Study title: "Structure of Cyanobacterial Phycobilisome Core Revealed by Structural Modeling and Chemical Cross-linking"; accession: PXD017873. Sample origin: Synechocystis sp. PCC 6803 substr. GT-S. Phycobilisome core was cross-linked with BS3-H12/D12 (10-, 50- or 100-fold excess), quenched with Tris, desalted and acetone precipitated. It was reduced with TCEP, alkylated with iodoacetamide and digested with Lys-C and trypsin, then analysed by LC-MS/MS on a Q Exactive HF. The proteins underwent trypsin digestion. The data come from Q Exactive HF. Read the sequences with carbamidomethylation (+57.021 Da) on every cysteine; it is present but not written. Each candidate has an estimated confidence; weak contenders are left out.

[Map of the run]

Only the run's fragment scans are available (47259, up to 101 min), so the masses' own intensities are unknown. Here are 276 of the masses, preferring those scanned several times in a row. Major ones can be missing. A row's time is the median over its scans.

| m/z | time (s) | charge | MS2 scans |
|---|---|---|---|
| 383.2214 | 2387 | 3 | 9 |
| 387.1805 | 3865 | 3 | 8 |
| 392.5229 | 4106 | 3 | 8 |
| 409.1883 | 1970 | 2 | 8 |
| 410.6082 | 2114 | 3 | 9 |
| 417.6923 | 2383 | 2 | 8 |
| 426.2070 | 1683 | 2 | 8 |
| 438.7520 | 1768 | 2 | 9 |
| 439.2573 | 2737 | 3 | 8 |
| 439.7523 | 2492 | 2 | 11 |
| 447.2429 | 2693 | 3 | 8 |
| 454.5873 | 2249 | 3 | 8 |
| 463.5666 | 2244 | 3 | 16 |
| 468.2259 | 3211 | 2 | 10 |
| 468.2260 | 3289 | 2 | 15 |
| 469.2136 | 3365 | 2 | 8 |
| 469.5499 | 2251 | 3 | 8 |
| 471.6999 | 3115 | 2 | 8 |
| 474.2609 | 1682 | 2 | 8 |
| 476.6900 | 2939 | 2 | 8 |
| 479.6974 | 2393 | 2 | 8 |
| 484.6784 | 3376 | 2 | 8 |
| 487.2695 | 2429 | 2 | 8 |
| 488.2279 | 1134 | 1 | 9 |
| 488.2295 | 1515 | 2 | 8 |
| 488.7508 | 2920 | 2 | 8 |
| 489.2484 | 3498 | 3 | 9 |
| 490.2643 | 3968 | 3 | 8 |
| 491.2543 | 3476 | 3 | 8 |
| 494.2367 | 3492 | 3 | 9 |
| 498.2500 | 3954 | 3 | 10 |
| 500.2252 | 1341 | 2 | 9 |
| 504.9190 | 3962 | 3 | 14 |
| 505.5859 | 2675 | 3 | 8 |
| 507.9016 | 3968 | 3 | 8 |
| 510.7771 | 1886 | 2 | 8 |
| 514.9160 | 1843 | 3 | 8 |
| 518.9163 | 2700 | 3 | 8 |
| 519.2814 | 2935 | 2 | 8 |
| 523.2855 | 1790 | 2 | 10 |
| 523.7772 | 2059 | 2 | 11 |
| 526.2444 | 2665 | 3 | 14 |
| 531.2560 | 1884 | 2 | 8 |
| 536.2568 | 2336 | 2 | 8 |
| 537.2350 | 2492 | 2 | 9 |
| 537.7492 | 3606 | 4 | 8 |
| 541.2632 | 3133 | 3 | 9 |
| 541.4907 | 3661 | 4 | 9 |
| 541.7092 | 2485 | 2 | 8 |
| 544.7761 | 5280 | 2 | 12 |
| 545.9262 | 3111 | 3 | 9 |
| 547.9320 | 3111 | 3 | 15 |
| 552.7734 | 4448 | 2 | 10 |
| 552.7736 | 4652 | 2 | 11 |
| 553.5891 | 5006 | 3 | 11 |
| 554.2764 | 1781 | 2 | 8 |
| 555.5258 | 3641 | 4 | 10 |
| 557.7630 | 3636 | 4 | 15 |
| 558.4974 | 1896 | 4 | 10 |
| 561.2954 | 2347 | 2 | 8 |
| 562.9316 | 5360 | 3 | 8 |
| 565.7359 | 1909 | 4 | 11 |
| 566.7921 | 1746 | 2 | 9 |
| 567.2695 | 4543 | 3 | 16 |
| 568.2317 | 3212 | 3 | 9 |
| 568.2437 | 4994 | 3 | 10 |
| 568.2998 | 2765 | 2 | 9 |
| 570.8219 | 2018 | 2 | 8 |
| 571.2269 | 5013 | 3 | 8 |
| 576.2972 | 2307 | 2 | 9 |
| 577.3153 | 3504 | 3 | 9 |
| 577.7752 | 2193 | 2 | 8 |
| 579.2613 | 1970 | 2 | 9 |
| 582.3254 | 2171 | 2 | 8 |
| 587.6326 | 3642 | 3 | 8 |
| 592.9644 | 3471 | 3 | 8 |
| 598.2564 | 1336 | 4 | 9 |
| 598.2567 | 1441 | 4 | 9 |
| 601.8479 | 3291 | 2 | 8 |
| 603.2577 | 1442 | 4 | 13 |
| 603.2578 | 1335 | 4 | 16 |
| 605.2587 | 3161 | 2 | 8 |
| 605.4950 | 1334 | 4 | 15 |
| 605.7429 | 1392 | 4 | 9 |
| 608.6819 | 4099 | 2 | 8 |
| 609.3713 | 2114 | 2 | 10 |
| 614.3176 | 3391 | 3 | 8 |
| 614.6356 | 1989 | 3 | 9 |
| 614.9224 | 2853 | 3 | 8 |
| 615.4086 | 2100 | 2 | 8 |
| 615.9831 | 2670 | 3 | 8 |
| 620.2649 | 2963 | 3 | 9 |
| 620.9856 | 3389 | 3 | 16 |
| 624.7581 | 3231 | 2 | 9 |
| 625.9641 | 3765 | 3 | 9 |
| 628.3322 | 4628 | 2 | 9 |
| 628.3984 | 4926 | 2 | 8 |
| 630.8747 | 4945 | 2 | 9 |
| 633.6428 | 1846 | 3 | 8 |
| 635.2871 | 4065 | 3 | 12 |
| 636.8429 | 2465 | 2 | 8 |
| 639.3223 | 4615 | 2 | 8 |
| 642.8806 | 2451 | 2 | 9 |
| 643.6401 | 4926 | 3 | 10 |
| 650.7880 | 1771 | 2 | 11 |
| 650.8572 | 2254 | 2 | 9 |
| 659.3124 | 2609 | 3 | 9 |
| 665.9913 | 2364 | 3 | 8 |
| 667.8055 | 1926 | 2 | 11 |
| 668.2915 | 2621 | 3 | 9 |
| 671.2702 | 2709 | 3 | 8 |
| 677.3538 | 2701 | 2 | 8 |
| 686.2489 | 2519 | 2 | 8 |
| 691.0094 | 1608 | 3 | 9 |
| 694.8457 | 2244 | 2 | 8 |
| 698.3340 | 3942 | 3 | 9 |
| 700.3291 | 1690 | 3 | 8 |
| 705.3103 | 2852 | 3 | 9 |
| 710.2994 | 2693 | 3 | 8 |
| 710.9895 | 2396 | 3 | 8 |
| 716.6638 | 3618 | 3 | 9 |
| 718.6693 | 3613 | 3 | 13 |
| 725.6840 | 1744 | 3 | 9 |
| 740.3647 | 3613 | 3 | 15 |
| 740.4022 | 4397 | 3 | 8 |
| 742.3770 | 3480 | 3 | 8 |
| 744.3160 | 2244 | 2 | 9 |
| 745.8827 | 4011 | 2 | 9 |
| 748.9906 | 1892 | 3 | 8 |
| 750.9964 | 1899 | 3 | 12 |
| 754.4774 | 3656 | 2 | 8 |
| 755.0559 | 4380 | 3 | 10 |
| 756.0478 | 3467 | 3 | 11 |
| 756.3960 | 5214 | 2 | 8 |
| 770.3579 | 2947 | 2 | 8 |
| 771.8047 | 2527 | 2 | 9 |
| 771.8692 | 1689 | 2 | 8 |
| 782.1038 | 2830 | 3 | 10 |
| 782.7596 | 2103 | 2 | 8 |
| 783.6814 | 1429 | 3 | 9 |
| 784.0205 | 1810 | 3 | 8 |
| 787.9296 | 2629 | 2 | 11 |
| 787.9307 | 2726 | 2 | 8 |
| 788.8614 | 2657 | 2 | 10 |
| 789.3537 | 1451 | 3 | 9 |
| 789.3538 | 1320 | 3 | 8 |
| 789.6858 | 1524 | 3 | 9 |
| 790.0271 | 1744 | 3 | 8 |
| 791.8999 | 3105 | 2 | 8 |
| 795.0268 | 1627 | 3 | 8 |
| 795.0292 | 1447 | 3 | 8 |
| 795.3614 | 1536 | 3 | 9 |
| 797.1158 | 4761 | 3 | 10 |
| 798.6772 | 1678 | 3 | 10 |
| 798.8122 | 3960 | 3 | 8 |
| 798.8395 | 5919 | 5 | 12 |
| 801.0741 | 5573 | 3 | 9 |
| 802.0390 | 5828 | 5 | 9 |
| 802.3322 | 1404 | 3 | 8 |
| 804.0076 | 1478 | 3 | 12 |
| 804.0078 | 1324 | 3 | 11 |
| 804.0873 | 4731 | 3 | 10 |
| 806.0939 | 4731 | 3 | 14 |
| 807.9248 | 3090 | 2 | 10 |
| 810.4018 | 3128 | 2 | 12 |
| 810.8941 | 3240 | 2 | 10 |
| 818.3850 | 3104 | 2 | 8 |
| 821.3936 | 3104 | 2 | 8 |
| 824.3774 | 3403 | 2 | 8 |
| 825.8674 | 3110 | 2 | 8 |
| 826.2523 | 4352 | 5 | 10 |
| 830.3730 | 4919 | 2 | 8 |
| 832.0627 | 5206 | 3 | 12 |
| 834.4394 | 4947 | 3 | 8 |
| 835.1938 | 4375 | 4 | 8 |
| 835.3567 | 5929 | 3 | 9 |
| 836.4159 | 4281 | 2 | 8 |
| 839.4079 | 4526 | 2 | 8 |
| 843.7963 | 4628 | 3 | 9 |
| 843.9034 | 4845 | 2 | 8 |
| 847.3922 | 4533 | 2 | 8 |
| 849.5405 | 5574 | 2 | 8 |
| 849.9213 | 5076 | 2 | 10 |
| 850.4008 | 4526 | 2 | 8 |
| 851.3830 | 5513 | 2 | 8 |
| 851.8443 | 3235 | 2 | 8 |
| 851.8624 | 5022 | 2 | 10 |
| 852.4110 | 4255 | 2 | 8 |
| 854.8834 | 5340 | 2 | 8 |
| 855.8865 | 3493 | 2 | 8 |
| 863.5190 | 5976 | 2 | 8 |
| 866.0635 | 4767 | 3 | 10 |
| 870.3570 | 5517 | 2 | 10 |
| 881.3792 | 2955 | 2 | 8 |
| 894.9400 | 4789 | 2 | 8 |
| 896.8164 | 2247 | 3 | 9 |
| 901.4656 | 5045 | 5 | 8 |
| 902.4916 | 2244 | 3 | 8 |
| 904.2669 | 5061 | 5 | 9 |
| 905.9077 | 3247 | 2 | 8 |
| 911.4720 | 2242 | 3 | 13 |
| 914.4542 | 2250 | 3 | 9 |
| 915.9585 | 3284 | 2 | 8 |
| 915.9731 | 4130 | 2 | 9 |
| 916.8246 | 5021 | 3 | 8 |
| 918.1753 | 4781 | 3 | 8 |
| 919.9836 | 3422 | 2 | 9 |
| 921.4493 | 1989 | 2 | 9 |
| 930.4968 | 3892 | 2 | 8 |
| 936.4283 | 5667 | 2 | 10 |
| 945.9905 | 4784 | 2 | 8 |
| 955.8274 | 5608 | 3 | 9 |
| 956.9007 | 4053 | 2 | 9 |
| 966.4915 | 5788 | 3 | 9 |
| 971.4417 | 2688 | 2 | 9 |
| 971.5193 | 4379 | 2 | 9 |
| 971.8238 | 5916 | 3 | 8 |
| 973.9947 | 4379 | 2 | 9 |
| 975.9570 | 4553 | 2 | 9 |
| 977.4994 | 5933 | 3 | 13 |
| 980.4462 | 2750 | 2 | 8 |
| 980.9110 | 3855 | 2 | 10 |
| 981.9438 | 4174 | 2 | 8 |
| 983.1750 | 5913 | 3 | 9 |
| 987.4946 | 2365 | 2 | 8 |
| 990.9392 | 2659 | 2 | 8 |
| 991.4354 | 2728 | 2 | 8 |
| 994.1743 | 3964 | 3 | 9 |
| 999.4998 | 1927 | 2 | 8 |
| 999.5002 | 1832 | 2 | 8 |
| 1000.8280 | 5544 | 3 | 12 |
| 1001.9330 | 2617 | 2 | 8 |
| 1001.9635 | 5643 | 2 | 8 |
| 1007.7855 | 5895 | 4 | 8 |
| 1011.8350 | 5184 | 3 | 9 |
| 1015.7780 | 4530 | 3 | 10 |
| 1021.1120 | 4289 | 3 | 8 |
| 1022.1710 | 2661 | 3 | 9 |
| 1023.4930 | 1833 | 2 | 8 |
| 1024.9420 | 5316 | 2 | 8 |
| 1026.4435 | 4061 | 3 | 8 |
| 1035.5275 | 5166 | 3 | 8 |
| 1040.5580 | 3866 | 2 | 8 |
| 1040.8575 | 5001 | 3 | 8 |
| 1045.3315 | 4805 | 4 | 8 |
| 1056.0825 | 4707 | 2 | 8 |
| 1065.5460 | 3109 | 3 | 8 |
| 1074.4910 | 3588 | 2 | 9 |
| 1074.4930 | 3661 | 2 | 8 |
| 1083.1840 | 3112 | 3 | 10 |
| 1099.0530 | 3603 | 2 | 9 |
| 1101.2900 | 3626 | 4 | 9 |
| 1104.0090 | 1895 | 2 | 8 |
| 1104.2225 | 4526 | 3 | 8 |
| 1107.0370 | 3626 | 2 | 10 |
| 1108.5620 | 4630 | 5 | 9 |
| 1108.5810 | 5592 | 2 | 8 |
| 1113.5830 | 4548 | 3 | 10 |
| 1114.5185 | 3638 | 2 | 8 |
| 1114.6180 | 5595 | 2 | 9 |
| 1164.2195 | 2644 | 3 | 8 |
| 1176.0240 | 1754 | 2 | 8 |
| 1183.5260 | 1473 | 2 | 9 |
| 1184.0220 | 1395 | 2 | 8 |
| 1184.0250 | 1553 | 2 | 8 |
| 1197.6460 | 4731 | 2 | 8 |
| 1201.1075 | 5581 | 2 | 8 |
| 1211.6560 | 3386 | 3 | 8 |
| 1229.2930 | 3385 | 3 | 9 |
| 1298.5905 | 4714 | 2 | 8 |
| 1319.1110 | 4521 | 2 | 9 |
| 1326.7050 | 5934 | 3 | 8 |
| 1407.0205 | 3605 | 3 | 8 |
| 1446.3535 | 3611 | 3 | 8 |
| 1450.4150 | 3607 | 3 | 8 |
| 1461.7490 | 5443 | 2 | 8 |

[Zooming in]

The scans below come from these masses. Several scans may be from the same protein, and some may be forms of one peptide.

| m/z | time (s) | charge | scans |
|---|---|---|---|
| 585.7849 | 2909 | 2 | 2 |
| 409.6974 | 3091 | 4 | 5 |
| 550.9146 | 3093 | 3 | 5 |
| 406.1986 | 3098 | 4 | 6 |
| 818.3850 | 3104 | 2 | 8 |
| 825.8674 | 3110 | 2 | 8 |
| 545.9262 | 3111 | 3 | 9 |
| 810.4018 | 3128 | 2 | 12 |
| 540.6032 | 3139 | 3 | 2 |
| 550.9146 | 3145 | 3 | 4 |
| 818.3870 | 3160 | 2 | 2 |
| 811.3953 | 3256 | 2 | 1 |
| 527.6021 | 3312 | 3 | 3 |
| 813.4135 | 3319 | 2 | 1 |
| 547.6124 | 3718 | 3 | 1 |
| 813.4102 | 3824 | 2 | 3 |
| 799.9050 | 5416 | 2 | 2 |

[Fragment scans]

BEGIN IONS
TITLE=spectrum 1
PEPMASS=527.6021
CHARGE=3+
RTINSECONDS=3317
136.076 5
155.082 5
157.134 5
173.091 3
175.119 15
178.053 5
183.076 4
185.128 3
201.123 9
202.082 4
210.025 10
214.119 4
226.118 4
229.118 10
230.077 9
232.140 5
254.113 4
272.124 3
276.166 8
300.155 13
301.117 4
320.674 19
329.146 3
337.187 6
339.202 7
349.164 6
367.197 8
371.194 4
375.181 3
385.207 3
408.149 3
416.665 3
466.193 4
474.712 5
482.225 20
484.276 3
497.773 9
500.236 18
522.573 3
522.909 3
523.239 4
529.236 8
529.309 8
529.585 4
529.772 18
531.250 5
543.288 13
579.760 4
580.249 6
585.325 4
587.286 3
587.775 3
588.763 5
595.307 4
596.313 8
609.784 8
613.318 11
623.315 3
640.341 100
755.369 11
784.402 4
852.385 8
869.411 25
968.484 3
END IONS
What each peak is: [(175.12, "y1"), (276.17, "y2"), (543.29, "y5"), (640.34, "y6"), (320.67, "y6++"), (755.37, "y7"), (869.41, "y8"), (968.48, "y9"), (272.12, "b3"), (385.21, "b4"), (500.24, "b5"), (613.32, "b6"), (623.32, "y6-NH3"), (852.39, "y8-NH3"), (183.08, "b2-H2O"), (254.11, "b3-H2O"), (367.20, "b4-H2O"), (482.23, "b5-H2O"), (595.31, "b6-H2O"), (173.09, "a2"), (585.33, "a6"), (157.13, "internal AL-CO"), (185.13, "internal AL"), (201.12, "internal LD-CO"), (202.08, "internal ND-CO"), (214.12, "internal VN"), (229.12, "internal LD"), (230.08, "internal ND"), (300.16, "internal ALD"), (329.15, "internal VND"), (371.19, "internal AALD")]
Candidate: EAALDIVNDPN[Ammonia-loss]GITR
Probability: 70%
Lower-ranked matches: another sequence or form - 30%

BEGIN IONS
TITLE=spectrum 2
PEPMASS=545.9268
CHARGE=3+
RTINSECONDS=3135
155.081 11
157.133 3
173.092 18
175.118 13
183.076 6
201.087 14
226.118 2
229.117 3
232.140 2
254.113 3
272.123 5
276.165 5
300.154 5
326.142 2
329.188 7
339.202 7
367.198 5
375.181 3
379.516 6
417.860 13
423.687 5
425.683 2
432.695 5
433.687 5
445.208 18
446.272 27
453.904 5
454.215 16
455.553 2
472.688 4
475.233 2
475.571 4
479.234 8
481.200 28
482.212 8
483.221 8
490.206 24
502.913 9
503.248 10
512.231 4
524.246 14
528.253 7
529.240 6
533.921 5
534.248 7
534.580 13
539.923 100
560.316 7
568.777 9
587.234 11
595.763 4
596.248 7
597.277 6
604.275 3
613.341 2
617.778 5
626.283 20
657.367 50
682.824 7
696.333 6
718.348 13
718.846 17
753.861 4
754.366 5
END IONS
What each peak is: [(175.12, "y1"), (276.17, "y2"), (446.27, "y4"), (560.32, "y5"), (657.37, "y6"), (329.19, "y6++"), (512.23, "y9++"), (568.78, "y10++"), (626.28, "y11++"), (682.82, "y12++"), (455.55, "y12+++"), (718.35, "y13++"), (479.23, "y13+++"), (753.86, "y14++"), (502.91, "y14+++"), (201.09, "b2"), (272.12, "b3"), (617.78, "y11-NH3++"), (183.08, "b2-H2O"), (254.11, "b3-H2O"), (367.20, "b4-H2O"), (173.09, "a2"), (539.92, "precursor-H2O+++"), (229.12, "internal LD"), (300.15, "internal ALD"), (503.25, "y14+++ isotope"), (718.85, "y13++ isotope"), (754.37, "y14++ isotope")]
Candidate: EAALDIVNDPNGITR with a calcium ion in place of two protons (+37.947 Da) (unlocalised)
Probability: 90%

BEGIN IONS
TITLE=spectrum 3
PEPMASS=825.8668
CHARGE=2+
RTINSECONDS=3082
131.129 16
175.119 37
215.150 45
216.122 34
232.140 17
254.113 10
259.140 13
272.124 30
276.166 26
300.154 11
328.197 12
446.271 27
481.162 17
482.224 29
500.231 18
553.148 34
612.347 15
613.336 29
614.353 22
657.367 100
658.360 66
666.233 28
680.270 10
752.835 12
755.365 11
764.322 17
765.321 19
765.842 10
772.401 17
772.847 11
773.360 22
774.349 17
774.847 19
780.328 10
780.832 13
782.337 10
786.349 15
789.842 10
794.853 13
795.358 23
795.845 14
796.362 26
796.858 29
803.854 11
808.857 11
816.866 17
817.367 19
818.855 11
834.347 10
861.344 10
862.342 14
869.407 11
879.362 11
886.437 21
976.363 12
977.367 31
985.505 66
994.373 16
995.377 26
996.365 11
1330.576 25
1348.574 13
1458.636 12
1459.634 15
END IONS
Compared with scan 2, this peptide measures about 14.96 Da heavier. Shared peaks include that scan's b3, y1, y2, y4 and y6.
What each peak is: [(175.12, "y1"), (276.17, "y2"), (446.27, "y4"), (657.37, "y6"), (772.40, "y7"), (886.44, "y8"), (985.51, "y9"), (272.12, "b3"), (553.15, "b5"), (666.23, "b6"), (994.37, "b9"), (259.14, "y2-NH3"), (755.37, "y7-NH3"), (869.41, "y8-NH3"), (752.84, "y14-NH3++"), (254.11, "b3-H2O"), (976.36, "b9-H2O"), (816.87, "precursor-H2O++"), (817.37, "precursor-H2O++ isotope")]
Candidate: EAALDIVNDPNGITR with an iron(III) ion in place of three protons (+52.911 Da) (unlocalised)
Probability: 90%

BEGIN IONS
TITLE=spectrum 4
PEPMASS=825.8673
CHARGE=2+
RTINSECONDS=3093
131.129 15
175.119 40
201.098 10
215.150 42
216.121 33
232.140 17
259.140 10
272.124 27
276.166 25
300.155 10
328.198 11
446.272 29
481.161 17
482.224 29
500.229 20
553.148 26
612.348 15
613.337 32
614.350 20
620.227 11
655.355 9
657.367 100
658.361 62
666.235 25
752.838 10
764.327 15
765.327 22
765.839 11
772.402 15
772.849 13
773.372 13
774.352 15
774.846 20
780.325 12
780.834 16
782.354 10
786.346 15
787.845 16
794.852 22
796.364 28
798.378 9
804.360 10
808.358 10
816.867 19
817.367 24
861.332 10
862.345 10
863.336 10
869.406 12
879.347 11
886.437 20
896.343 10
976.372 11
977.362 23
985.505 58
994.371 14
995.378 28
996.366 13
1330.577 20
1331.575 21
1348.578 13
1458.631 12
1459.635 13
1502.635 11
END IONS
Same precursor as scan 3 and at about the same time. Recurring here: that scan's b9, y1, y2, y4, y6, y7, y8 and y9.
What each peak is: [(175.12, "y1"), (276.17, "y2"), (446.27, "y4"), (657.37, "y6"), (772.40, "y7"), (886.44, "y8"), (985.51, "y9"), (272.12, "b3"), (553.15, "b5"), (666.24, "b6"), (879.35, "b8"), (994.37, "b9"), (259.14, "y2-NH3"), (869.41, "y8-NH3"), (752.84, "y14-NH3++"), (861.33, "b8-H2O"), (816.87, "precursor-H2O++"), (817.37, "precursor-H2O++ isotope")]
Candidate: EAALDIVNDPNGITR, carrying an iron(III) ion in place of three protons (+52.911 Da) at an undetermined site
Probability: 90%

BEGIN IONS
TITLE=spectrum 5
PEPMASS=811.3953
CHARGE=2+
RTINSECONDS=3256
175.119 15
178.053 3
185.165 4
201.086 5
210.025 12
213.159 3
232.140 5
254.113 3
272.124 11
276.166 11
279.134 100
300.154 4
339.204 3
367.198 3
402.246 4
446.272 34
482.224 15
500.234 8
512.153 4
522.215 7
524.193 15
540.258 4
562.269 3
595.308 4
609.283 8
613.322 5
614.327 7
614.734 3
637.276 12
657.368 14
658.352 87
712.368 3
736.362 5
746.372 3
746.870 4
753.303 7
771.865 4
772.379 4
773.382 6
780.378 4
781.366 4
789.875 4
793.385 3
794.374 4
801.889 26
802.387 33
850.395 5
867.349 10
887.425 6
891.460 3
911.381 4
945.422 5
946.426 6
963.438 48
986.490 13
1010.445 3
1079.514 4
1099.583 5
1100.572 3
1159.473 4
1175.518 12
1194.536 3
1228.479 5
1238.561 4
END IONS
Relative to scan 2, the neutral mass is about 13.98 Da lighter. The peaks in common include that scan's b2, b3, y1, y2, y4 and y6. Moved by the same mass, divided by the ion's charge: that scan's y14++ to 746.87.
What each peak is: [(175.12, "y1"), (276.17, "y2"), (446.27, "y4"), (657.37, "y6"), (746.87, "y14++"), (201.09, "b2"), (272.12, "b3"), (524.19, "b5"), (637.28, "b6"), (850.40, "b8"), (254.11, "b3-H2O"), (367.20, "b4-H2O"), (1159.47, "b11-NH3"), (609.28, "a6"), (802.39, "precursor-H2O++")]
Candidate: EAALDIVNDPNGITR plus an aluminium ion in place of three protons (+23.958 Da), site not determined
Probability: 90%

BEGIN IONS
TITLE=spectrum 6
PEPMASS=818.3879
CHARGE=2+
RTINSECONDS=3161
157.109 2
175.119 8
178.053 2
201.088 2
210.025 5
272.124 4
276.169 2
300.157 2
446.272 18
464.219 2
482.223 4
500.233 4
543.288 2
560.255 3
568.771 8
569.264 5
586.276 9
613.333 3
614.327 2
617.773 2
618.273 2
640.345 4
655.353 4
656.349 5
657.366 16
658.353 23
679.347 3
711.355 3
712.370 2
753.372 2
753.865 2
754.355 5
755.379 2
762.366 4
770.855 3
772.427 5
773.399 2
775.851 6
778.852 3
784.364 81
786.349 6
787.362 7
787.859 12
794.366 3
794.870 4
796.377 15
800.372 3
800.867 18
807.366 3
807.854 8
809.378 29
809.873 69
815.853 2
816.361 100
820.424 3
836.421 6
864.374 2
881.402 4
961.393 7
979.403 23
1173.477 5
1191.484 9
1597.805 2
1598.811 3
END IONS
What each peak is: -
Candidate: no confident match

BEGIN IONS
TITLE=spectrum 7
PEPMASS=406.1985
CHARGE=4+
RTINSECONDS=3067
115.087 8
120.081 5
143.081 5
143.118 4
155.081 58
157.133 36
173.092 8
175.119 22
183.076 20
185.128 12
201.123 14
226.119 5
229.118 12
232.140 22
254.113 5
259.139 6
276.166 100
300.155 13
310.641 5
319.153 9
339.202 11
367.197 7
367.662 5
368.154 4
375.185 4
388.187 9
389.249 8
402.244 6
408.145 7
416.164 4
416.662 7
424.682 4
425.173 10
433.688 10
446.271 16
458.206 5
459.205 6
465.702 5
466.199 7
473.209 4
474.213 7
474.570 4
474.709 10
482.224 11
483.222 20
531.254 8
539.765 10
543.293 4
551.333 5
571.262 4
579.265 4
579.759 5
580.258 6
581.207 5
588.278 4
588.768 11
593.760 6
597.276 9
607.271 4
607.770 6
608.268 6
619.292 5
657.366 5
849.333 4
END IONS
What each peak is: [(175.12, "y1"), (276.17, "y2"), (389.25, "y3"), (446.27, "y4"), (657.37, "y6"), (619.29, "y11++"), (259.14, "y2-NH3"), (543.29, "y5-NH3"), (183.08, "b2-H2O"), (254.11, "b3-H2O"), (367.20, "b4-H2O"), (482.22, "b5-H2O"), (173.09, "a2"), (300.16, "internal ALD")]
Candidate: EAALDIVNDPNGITR and an aluminium ion in place of three protons (+23.958 Da), position not fixed by the fragments
Probability: 40%
Lower-ranked matches: another sequence or form - 60%

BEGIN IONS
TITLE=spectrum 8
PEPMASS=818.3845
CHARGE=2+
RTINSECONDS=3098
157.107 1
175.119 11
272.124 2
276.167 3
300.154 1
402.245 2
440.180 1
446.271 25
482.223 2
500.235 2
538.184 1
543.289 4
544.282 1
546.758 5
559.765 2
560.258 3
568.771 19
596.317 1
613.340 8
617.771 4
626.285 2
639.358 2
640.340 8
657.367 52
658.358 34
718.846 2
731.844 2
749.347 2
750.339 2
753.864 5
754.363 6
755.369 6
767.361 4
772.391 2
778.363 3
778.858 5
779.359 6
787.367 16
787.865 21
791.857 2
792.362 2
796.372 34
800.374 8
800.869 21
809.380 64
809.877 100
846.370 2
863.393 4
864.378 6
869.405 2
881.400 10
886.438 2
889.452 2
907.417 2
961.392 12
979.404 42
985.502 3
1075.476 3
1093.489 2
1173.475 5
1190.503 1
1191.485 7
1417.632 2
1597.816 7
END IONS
The same neutral mass as scan 2, in a different charge state. A modification may sit on another residue here, which would move the fragments between the two sites. The peaks in common include that scan's b3, y1, y2, y4, y6, y11++ and y14++.
What each peak is: [(175.12, "y1"), (276.17, "y2"), (446.27, "y4"), (657.37, "y6"), (772.39, "y7"), (886.44, "y8"), (985.50, "y9"), (626.29, "y11++"), (753.86, "y14++"), (272.12, "b3"), (538.18, "b5"), (750.34, "b7"), (864.38, "b8"), (979.40, "b9"), (1190.50, "b11"), (157.11, "y1-H2O"), (543.29, "y5-NH3"), (639.36, "y6-H2O"), (640.34, "y6-NH3"), (755.37, "y7-NH3"), (869.41, "y8-NH3"), (617.77, "y11-NH3++"), (846.37, "b8-H2O"), (961.39, "b9-H2O"), (1173.48, "b11-NH3"), (809.38, "precursor-H2O++"), (809.88, "precursor-NH3++"), (754.36, "y14++ isotope")]
Candidate: EAALDIVNDPNGITR and a calcium ion in place of two protons (+37.947 Da), position not fixed by the fragments
Probability: 90%

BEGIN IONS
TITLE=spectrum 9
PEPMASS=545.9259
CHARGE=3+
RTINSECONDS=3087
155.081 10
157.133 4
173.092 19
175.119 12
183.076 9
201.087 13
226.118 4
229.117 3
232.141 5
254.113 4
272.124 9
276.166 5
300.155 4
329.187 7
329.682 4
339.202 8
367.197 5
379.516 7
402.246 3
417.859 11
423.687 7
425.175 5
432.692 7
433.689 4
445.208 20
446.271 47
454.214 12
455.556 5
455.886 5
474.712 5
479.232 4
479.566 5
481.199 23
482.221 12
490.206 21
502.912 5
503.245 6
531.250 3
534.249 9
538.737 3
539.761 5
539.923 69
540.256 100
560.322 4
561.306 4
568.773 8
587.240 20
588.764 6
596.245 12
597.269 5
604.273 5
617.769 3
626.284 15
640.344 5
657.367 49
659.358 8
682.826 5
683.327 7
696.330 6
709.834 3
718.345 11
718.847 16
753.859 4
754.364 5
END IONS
The same neutral mass as scan 8, at another charge and at about the same time. Recurring here: that scan's b3, y1, y2, y4, y6, y11++ and y14++.
What each peak is: [(175.12, "y1"), (276.17, "y2"), (446.27, "y4"), (657.37, "y6"), (329.19, "y6++"), (626.28, "y11++"), (682.83, "y12++"), (455.56, "y12+++"), (718.35, "y13++"), (479.23, "y13+++"), (753.86, "y14++"), (502.91, "y14+++"), (201.09, "b2"), (272.12, "b3"), (640.34, "y6-NH3"), (617.77, "y11-NH3++"), (709.83, "y13-NH3++"), (183.08, "b2-H2O"), (254.11, "b3-H2O"), (367.20, "b4-H2O"), (173.09, "a2"), (539.92, "precursor-H2O+++"), (540.26, "precursor-NH3+++"), (455.89, "y12+++ isotope"), (479.57, "y13+++ isotope"), (503.25, "y14+++ isotope"), (683.33, "y12++ isotope"), (718.85, "y13++ isotope"), (754.36, "y14++ isotope")]
Candidate: EAALDIVNDPNGITR, carrying a calcium ion in place of two protons (+37.947 Da) at an undetermined site
Probability: 90%

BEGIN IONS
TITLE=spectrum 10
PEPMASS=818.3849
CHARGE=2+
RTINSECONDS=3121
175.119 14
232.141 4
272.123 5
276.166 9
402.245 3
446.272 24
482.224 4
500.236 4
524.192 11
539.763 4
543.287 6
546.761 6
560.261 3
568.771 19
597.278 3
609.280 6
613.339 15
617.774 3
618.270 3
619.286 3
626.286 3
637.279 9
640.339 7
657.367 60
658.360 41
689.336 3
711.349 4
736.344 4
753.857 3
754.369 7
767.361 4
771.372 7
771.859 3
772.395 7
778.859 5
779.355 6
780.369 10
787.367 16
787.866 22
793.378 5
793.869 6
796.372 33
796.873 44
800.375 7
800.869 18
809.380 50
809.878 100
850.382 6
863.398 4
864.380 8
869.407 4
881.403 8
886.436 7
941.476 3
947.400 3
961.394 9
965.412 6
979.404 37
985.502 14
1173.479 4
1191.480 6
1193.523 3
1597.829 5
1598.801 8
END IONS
Same neutral mass and time as scan 8, whose y2, y4, y6, y7, y8, y9, y11++ and y14++ are here too. So it is probably the same peptide, though this scan can't settle it alone.
What each peak is: -
Candidate: no reliable match

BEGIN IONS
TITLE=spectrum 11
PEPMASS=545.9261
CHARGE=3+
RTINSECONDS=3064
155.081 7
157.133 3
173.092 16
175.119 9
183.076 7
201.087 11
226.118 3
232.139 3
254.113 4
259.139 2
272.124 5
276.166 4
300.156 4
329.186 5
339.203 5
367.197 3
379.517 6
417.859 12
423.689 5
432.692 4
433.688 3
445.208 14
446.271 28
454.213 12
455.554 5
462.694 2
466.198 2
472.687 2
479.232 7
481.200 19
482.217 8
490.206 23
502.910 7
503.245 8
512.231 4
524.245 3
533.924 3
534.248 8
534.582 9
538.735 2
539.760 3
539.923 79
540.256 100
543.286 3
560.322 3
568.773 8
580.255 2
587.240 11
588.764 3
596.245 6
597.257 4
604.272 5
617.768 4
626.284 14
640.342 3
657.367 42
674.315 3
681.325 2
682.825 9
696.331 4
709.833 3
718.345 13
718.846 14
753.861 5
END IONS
The same neutral mass and time as scan 8, whose b3, y2, y4, y6, y11++ and y14++ recur. So this is probably the same peptide, though this scan can't settle it alone.
What each peak is: -
Candidate: not identified

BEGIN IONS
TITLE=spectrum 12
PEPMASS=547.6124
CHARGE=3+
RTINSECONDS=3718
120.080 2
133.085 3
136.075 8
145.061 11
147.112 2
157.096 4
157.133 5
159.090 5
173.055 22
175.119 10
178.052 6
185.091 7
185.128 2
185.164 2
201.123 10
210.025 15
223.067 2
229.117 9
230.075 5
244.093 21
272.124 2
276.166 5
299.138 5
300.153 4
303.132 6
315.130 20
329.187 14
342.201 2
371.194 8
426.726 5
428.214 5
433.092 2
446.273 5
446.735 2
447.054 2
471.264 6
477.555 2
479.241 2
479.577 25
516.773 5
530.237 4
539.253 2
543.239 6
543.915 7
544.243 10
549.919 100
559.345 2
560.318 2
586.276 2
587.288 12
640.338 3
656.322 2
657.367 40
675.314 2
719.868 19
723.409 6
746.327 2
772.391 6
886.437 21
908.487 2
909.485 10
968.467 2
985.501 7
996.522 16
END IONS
Compared with scan 2, the neutral mass is about 5.06 Da heavier. The peaks in common include scan 2's y1, y2, y4, y5, y6 and y6++.
What each peak is: [(175.12, "y1"), (276.17, "y2"), (446.27, "y4"), (560.32, "y5"), (657.37, "y6"), (329.19, "y6++"), (772.39, "y7"), (886.44, "y8"), (985.50, "y9"), (173.06, "b1"), (244.09, "b2"), (315.13, "b3"), (428.21, "b4"), (543.24, "b5"), (656.32, "b6"), (640.34, "y6-NH3"), (968.47, "y9-NH3"), (145.06, "a1"), (300.15, "internal ALD"), (342.20, "internal LDI"), (371.19, "internal AALD")]
Candidate: [Carbamyl]-EAALDIVNDPNGITR
Probability: 90%

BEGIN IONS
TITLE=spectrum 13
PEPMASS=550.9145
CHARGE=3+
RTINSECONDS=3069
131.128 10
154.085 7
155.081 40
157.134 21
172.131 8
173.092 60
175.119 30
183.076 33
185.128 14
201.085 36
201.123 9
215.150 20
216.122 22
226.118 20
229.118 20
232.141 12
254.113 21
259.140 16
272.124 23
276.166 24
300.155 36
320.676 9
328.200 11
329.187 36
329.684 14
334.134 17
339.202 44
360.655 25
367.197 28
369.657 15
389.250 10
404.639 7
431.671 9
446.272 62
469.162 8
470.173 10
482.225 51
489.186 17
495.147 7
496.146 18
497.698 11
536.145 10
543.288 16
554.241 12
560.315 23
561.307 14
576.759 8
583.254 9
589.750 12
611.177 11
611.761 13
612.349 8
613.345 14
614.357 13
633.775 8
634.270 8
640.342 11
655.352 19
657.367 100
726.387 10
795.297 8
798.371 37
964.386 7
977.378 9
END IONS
Same neutral mass as scan 4, in a different charge state and at about the same time. A modification may sit on another residue here, which would move the fragments between the two sites. Shared peaks include that scan's b3, y1, y2, y4 and y6.
What each peak is: [(175.12, "y1"), (276.17, "y2"), (389.25, "y3"), (446.27, "y4"), (560.32, "y5"), (657.37, "y6"), (329.19, "y6++"), (470.17, "y8++"), (201.09, "b2"), (272.12, "b3"), (259.14, "y2-NH3"), (543.29, "y5-NH3"), (640.34, "y6-NH3"), (320.68, "y6-NH3++"), (404.64, "y7-NH3++"), (183.08, "b2-H2O"), (254.11, "b3-H2O"), (367.20, "b4-H2O"), (482.23, "b5-H2O"), (173.09, "a2"), (157.13, "internal AL-CO"), (185.13, "internal AL"), (201.12, "internal LD-CO"), (229.12, "internal LD"), (300.16, "internal ALD")]
Candidate: EAALDIVNDPNGITR + an iron(III) ion in place of three protons (+52.911 Da) (site open)
Probability: 90%

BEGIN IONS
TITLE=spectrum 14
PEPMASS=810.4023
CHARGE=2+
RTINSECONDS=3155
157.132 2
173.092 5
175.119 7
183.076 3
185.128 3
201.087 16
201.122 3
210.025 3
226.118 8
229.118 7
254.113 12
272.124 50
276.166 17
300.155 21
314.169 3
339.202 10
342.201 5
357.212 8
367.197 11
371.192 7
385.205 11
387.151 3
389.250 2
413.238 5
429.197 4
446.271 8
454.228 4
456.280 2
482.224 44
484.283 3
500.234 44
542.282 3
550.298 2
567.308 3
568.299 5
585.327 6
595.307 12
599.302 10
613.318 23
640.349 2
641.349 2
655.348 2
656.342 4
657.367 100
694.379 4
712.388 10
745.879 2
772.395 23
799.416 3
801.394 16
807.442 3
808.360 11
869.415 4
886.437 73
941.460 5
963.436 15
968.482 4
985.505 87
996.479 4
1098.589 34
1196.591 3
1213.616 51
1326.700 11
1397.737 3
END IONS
Compared with scan 5, this peptide measures about 1.99 Da lighter. The peaks in common include scan 5's y1, y2, y4 and y6.
What each peak is: [(175.12, "y1"), (276.17, "y2"), (389.25, "y3"), (446.27, "y4"), (657.37, "y6"), (772.40, "y7"), (886.44, "y8"), (985.51, "y9"), (1098.59, "y10"), (1213.62, "y11"), (1326.70, "y12"), (1397.74, "y13"), (963.44, "b9"), (869.42, "y8-NH3"), (968.48, "y9-NH3"), (1196.59, "y11-NH3"), (801.39, "precursor-H2O++"), (157.13, "internal AL-CO"), (185.13, "internal AL"), (201.12, "internal LD-CO"), (229.12, "internal LD"), (300.16, "internal ALD"), (342.20, "internal LDI"), (371.19, "internal AALD"), (413.24, "internal ALDI")]
Candidate: EAALDIVNDPNGITR plus a sodium ion in place of a proton (+21.982 Da), site not determined
Probability: 90%

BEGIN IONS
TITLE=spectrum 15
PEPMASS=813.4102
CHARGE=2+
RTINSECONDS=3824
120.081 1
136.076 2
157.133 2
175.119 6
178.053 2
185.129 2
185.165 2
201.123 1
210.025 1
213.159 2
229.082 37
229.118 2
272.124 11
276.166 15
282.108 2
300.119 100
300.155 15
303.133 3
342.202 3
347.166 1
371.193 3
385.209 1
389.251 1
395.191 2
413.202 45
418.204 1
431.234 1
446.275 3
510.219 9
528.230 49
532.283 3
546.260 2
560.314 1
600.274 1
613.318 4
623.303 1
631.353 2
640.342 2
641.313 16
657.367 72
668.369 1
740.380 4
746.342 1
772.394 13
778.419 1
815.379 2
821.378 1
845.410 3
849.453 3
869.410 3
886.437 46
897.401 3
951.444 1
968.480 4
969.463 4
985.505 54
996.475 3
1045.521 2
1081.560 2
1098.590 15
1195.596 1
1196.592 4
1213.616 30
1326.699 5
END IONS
Against scan 5, this peptide measures about 4.03 Da heavier. Shared peaks include scan 5's y1, y2, y4 and y6. Shifted by that mass: that scan's b5 to 528.23, b6 to 641.31.
What each peak is: [(175.12, "y1"), (276.17, "y2"), (389.25, "y3"), (446.28, "y4"), (560.31, "y5"), (657.37, "y6"), (772.39, "y7"), (886.44, "y8"), (985.51, "y9"), (1098.59, "y10"), (1213.62, "y11"), (1326.70, "y12"), (229.08, "b2"), (300.12, "b3"), (413.20, "b4"), (528.23, "b5"), (641.31, "b6"), (740.38, "b7"), (640.34, "y6-NH3"), (869.41, "y8-NH3"), (968.48, "y9-NH3"), (1081.56, "y10-NH3"), (1195.60, "y11-H2O"), (1196.59, "y11-NH3"), (282.11, "b3-H2O"), (395.19, "b4-H2O"), (510.22, "b5-H2O"), (623.30, "b6-H2O"), (951.44, "b9-H2O"), (272.12, "a3"), (385.21, "a4"), (613.32, "a6"), (157.13, "internal AL-CO"), (185.13, "internal AL"), (185.17, "internal IV-CO"), (201.12, "internal LD-CO"), (213.16, "internal IV"), (229.12, "internal LD"), (300.16, "internal ALD"), (342.20, "internal LDI"), (371.19, "internal AALD")]
Candidate: [Formyl]-EAALDIVNDPNGITR
Probability: 90%

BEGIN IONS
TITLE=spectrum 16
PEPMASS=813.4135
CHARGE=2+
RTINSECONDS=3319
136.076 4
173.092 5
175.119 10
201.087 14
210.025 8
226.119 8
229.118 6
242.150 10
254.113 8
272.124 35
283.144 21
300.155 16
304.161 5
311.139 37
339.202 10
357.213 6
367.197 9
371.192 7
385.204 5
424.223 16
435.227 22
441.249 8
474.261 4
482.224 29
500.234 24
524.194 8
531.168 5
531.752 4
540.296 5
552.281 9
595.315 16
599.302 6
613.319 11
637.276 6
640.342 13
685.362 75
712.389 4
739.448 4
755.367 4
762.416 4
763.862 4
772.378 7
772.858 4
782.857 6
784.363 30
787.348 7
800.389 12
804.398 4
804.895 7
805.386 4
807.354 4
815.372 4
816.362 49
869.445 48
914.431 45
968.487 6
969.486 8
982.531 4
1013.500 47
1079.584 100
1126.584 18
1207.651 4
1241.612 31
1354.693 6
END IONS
Compared with scan 5, this peptide measures about 4.04 Da heavier. Recurring here: that scan's b2, b3 and y1.
What each peak is: [(175.12, "y1"), (304.16, "y2"), (474.26, "y4"), (685.36, "y6"), (800.39, "y7"), (914.43, "y8"), (1013.50, "y9"), (1126.58, "y10"), (1241.61, "y11"), (1354.69, "y12"), (201.09, "b2"), (272.12, "b3"), (385.20, "b4"), (500.23, "b5"), (613.32, "b6"), (712.39, "b7"), (254.11, "b3-H2O"), (367.20, "b4-H2O"), (482.22, "b5-H2O"), (173.09, "a2"), (357.21, "a4"), (804.40, "precursor-H2O++"), (804.90, "precursor-NH3++"), (229.12, "internal LD"), (300.16, "internal ALD"), (371.19, "internal AALD")]
Candidate: EAALDIVNDPNGIT[Formyl]R
Probability: 90%

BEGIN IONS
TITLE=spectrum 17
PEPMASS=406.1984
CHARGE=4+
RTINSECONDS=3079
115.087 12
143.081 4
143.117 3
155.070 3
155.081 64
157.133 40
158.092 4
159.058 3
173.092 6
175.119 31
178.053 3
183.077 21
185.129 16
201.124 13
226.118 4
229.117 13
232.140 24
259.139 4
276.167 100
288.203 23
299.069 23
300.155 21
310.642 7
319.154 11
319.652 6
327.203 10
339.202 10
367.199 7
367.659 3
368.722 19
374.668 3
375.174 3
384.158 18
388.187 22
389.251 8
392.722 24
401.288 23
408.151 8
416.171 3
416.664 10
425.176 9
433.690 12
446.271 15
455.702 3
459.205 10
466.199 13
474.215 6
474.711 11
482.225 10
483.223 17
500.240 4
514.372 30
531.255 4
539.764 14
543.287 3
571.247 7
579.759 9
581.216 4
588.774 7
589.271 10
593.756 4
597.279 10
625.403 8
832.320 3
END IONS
What each peak is: [(175.12, "y1"), (276.17, "y2"), (389.25, "y3"), (446.27, "y4"), (455.70, "y8++"), (500.24, "b5"), (158.09, "y1-NH3"), (259.14, "y2-NH3"), (543.29, "y5-NH3"), (183.08, "b2-H2O"), (367.20, "b4-H2O"), (482.23, "b5-H2O"), (173.09, "a2"), (300.16, "internal ALD"), (327.20, "internal IVN")]
Candidate: EAALDIVNDPNGITR with an aluminium ion in place of three protons (+23.958 Da); the site is not settled
Probability: 40%
Lower-ranked matches: another sequence or form - 60%

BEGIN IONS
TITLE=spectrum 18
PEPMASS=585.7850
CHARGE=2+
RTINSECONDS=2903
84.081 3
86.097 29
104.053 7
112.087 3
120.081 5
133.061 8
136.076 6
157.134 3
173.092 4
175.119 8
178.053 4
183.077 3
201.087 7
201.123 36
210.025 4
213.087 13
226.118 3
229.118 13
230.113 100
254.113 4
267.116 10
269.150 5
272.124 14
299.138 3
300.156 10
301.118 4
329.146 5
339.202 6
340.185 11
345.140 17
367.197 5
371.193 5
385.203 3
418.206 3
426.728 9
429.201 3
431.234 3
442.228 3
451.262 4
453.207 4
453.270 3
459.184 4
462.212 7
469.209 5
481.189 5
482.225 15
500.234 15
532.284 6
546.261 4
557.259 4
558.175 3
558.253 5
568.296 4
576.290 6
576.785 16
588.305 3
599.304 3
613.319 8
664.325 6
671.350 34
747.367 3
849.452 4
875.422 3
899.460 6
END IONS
Relative to scan 16, this peptide measures about 455.26 Da lighter. The peaks in common include scan 16's b2, b3, b5 and b6. Moved by the same mass: that scan's y7 to 345.14 (y3 here), y8 to 459.18 (y4 here), y9 to 558.25 (y5 here).
What each peak is: [(133.06, "y1"), (230.11, "y2"), (345.14, "y3"), (459.18, "y4"), (558.25, "y5"), (201.09, "b2"), (272.12, "b3"), (500.23, "b5"), (613.32, "b6"), (213.09, "y2-NH3"), (183.08, "b2-H2O"), (254.11, "b3-H2O"), (367.20, "b4-H2O"), (482.23, "b5-H2O"), (173.09, "a2"), (576.79, "precursor-H2O++"), (201.12, "internal LD-CO"), (229.12, "internal LD"), (300.16, "internal ALD"), (329.15, "internal VND"), (371.19, "internal AALD"), (442.23, "internal DIVN"), (86.10, "immonium L/I")]
Candidate: EAALDIVNDPN
Probability: 99%

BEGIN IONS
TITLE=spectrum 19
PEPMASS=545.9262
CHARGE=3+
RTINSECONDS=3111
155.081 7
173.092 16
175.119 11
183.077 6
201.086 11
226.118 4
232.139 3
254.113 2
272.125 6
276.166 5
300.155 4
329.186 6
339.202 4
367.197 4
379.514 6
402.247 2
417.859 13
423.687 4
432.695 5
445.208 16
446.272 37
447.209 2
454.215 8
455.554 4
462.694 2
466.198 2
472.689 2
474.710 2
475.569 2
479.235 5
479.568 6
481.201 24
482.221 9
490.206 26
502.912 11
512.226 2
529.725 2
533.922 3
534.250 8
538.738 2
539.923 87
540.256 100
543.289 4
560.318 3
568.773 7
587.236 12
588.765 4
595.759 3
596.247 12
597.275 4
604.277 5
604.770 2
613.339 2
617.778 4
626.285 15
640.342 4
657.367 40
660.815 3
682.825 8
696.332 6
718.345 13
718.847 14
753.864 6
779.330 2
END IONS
The same precursor as scan 9 and at about the same time. A modification may sit on another residue here, which would move the fragments between the two sites. The peaks in common include that scan's y6++, y11++, y12++, y12+++, y13++, y13+++, y14++ and y14+++.
What each peak is: [(175.12, "y1"), (276.17, "y2"), (446.27, "y4"), (560.32, "y5"), (657.37, "y6"), (329.19, "y6++"), (462.69, "y8++"), (512.23, "y9++"), (568.77, "y10++"), (626.29, "y11++"), (682.83, "y12++"), (455.55, "y12+++"), (718.35, "y13++"), (479.24, "y13+++"), (753.86, "y14++"), (502.91, "y14+++"), (201.09, "b2"), (272.13, "b3"), (543.29, "y5-NH3"), (640.34, "y6-NH3"), (617.78, "y11-NH3++"), (183.08, "b2-H2O"), (254.11, "b3-H2O"), (367.20, "b4-H2O"), (482.22, "b5-H2O"), (173.09, "a2"), (539.92, "precursor-H2O+++"), (540.26, "precursor-NH3+++"), (300.16, "internal ALD"), (479.57, "y13+++ isotope"), (718.85, "y13++ isotope")]
Candidate: EAALDIVNDPNGITR with a calcium ion in place of two protons (+37.947 Da) (unlocalised)
Probability: 90%

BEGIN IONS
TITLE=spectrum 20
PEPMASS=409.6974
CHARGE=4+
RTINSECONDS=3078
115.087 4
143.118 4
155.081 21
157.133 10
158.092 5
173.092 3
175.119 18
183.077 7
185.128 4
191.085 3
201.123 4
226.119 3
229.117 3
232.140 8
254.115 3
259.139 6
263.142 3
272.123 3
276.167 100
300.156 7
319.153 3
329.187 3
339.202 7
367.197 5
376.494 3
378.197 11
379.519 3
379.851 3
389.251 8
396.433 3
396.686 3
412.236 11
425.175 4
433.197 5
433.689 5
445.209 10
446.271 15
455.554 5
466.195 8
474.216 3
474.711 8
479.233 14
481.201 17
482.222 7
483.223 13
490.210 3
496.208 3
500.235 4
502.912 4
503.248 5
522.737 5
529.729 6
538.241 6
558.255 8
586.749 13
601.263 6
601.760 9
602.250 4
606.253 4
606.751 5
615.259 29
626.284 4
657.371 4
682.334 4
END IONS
The same neutral mass as scan 2, in a different charge state. Recurring here: that scan's b3, y1, y2, y4, y6, y6++ and y11++.
What each peak is: [(175.12, "y1"), (276.17, "y2"), (389.25, "y3"), (446.27, "y4"), (657.37, "y6"), (329.19, "y6++"), (626.28, "y11++"), (272.12, "b3"), (500.24, "b5"), (158.09, "y1-NH3"), (259.14, "y2-NH3"), (183.08, "b2-H2O"), (254.12, "b3-H2O"), (367.20, "b4-H2O"), (482.22, "b5-H2O"), (173.09, "a2"), (300.16, "internal ALD")]
Candidate: EAALDIVNDPNGITR + a calcium ion in place of two protons (+37.947 Da) (site open)
Probability: 90%

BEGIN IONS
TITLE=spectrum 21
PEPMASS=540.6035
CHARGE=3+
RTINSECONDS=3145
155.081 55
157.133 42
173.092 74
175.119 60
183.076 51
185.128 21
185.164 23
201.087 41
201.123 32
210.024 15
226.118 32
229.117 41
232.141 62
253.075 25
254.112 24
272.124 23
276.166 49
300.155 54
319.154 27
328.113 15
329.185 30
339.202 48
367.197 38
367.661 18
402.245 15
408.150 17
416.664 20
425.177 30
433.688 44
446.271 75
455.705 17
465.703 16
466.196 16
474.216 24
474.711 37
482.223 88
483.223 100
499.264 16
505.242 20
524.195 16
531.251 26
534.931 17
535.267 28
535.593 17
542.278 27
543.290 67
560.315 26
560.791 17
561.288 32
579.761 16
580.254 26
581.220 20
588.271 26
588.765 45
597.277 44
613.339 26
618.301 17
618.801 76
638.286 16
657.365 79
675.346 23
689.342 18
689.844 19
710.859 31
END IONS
The same neutral mass as scan 14, at another charge and at about the same time. A modification may sit on another residue here, which would move the fragments between the two sites. The peaks in common include scan 14's y1, y2, y4 and y6.
What each peak is: [(175.12, "y1"), (276.17, "y2"), (446.27, "y4"), (560.32, "y5"), (657.37, "y6"), (329.19, "y6++"), (560.79, "y10++"), (618.30, "y11++"), (201.09, "b2"), (272.12, "b3"), (543.29, "y5-NH3"), (183.08, "b2-H2O"), (254.11, "b3-H2O"), (367.20, "b4-H2O"), (482.22, "b5-H2O"), (173.09, "a2"), (534.93, "precursor-NH3+++"), (300.16, "internal ALD"), (535.27, "precursor-NH3+++ isotope")]
Candidate: EAALDIVNDPNGITR + a sodium ion in place of a proton (+21.982 Da) (site open)
Probability: 90%

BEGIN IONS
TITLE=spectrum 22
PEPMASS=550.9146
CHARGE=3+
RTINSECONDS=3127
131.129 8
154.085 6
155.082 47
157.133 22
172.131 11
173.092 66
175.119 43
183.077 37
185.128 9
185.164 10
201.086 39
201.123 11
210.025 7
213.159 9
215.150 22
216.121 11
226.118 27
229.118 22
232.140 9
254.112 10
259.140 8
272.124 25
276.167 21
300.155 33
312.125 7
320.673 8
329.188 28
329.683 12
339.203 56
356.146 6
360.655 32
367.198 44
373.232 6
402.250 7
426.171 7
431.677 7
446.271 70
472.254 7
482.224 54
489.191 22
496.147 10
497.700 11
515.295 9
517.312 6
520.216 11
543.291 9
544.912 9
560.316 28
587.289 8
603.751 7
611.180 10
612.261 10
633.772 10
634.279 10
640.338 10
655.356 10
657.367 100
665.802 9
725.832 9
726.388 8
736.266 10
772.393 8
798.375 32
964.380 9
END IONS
Same precursor as scan 13. A modification may sit on another residue here, which would move the fragments between the two sites. The peaks in common include that scan's b2, b3, y1, y2, y4, y5, y6 and y6++.
What each peak is: [(175.12, "y1"), (276.17, "y2"), (446.27, "y4"), (560.32, "y5"), (657.37, "y6"), (329.19, "y6++"), (772.39, "y7"), (633.77, "y11++"), (725.83, "y13++"), (201.09, "b2"), (272.12, "b3"), (259.14, "y2-NH3"), (543.29, "y5-NH3"), (640.34, "y6-NH3"), (320.67, "y6-NH3++"), (183.08, "b2-H2O"), (254.11, "b3-H2O"), (367.20, "b4-H2O"), (173.09, "a2"), (544.91, "precursor-H2O+++"), (157.13, "internal AL-CO"), (185.13, "internal AL"), (185.16, "internal IV-CO"), (213.16, "internal IV"), (634.28, "y11++ isotope")]
Candidate: EAALDIVNDPNGITR and an iron(III) ion in place of three protons (+52.911 Da), position not fixed by the fragments
Probability: 90%

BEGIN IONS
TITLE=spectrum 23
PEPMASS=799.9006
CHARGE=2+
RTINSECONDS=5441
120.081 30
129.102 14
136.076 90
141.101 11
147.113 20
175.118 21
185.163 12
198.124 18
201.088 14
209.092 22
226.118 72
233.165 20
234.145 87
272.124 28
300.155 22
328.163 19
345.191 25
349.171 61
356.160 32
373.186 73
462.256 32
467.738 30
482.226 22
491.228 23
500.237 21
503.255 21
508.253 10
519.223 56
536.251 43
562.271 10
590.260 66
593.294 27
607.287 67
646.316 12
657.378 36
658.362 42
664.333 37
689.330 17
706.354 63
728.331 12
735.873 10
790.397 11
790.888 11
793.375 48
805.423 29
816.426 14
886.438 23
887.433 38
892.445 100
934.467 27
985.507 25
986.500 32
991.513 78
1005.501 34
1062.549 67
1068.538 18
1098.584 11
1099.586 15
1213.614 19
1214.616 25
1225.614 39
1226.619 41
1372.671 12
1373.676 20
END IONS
Compared with scan 21, this peptide measures about 21.00 Da lighter. Shared peaks include scan 21's b2, b3 and y1.
What each peak is: [(175.12, "y1"), (658.36, "y6"), (887.43, "y8"), (986.50, "y9"), (1099.59, "y10"), (1214.62, "y11"), (664.33, "y12++"), (201.09, "b2"), (272.12, "b3"), (500.24, "b5"), (482.23, "b5-H2O"), (790.89, "precursor-H2O++")]
Candidate: EAALDIVNDPN[Deamidated]GITR
Probability: 65%
Lower-ranked matches: EAALDIVN[Deamidated]DPNGITR - 15%; another sequence or form - 20%

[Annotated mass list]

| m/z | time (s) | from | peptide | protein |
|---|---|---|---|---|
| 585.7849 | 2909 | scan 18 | EAALDIVNDPN | cpcB |
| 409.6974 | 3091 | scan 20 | EAALDIVNDPNGITR with a calcium ion in place of two protons (+37.947 Da) (unlocalised) | cpcB |
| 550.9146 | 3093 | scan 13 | EAALDIVNDPNGITR, carrying an iron(III) ion in place of three protons (+52.911 Da) at an undetermined site | cpcB |
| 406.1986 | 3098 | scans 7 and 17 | EAALDIVNDPNGITR plus an aluminium ion in place of three protons (+23.958 Da), site not determined (only a guess) | cpcB, if the peptide is right |
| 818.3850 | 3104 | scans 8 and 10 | EAALDIVNDPNGITR with a calcium ion in place of two protons (+37.947 Da); the site is not settled | cpcB |
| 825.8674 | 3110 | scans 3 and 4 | EAALDIVNDPNGITR + an iron(III) ion in place of three protons (+52.911 Da) (site open) | cpcB |
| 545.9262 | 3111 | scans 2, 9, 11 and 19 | EAALDIVNDPNGITR plus a calcium ion in place of two protons (+37.947 Da), site not determined | cpcB |
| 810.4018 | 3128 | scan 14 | EAALDIVNDPNGITR and a sodium ion in place of a proton (+21.982 Da), position not fixed by the fragments | cpcB |
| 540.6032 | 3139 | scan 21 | EAALDIVNDPNGITR + a sodium ion in place of a proton (+21.982 Da) (site open) | cpcB |
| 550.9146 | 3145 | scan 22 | EAALDIVNDPNGITR with an iron(III) ion in place of three protons (+52.911 Da) (unlocalised) | cpcB |
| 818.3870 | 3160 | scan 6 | no label | - |
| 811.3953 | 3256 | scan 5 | EAALDIVNDPNGITR with an aluminium ion in place of three protons (+23.958 Da); the site is not settled | cpcB |
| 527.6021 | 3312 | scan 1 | EAALDIVNDPN[Ammonia-loss]GITR (uncertain) | cpcB, if the peptide is right |
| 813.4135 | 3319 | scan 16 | EAALDIVNDPNGIT[Formyl]R | cpcB |
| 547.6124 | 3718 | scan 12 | [Carbamyl]-EAALDIVNDPNGITR | cpcB |
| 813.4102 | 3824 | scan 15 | [Formyl]-EAALDIVNDPNGITR | cpcB |
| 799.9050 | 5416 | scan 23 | EAALDIVNDPN[Deamidated]GITR (site uncertain) | cpcB |

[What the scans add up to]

- Scans 2, 3, 4, 5, 8, 9, 12, 13, 14, 15, 16, 18, 19, 20, 21, 22 and 23: 2 peptides of C-phycocyanin beta subunit (cpcB, Q54714). These scans cover residues 136-150 of its 172 residues. Scans 1, 7 and 17 may belong here too.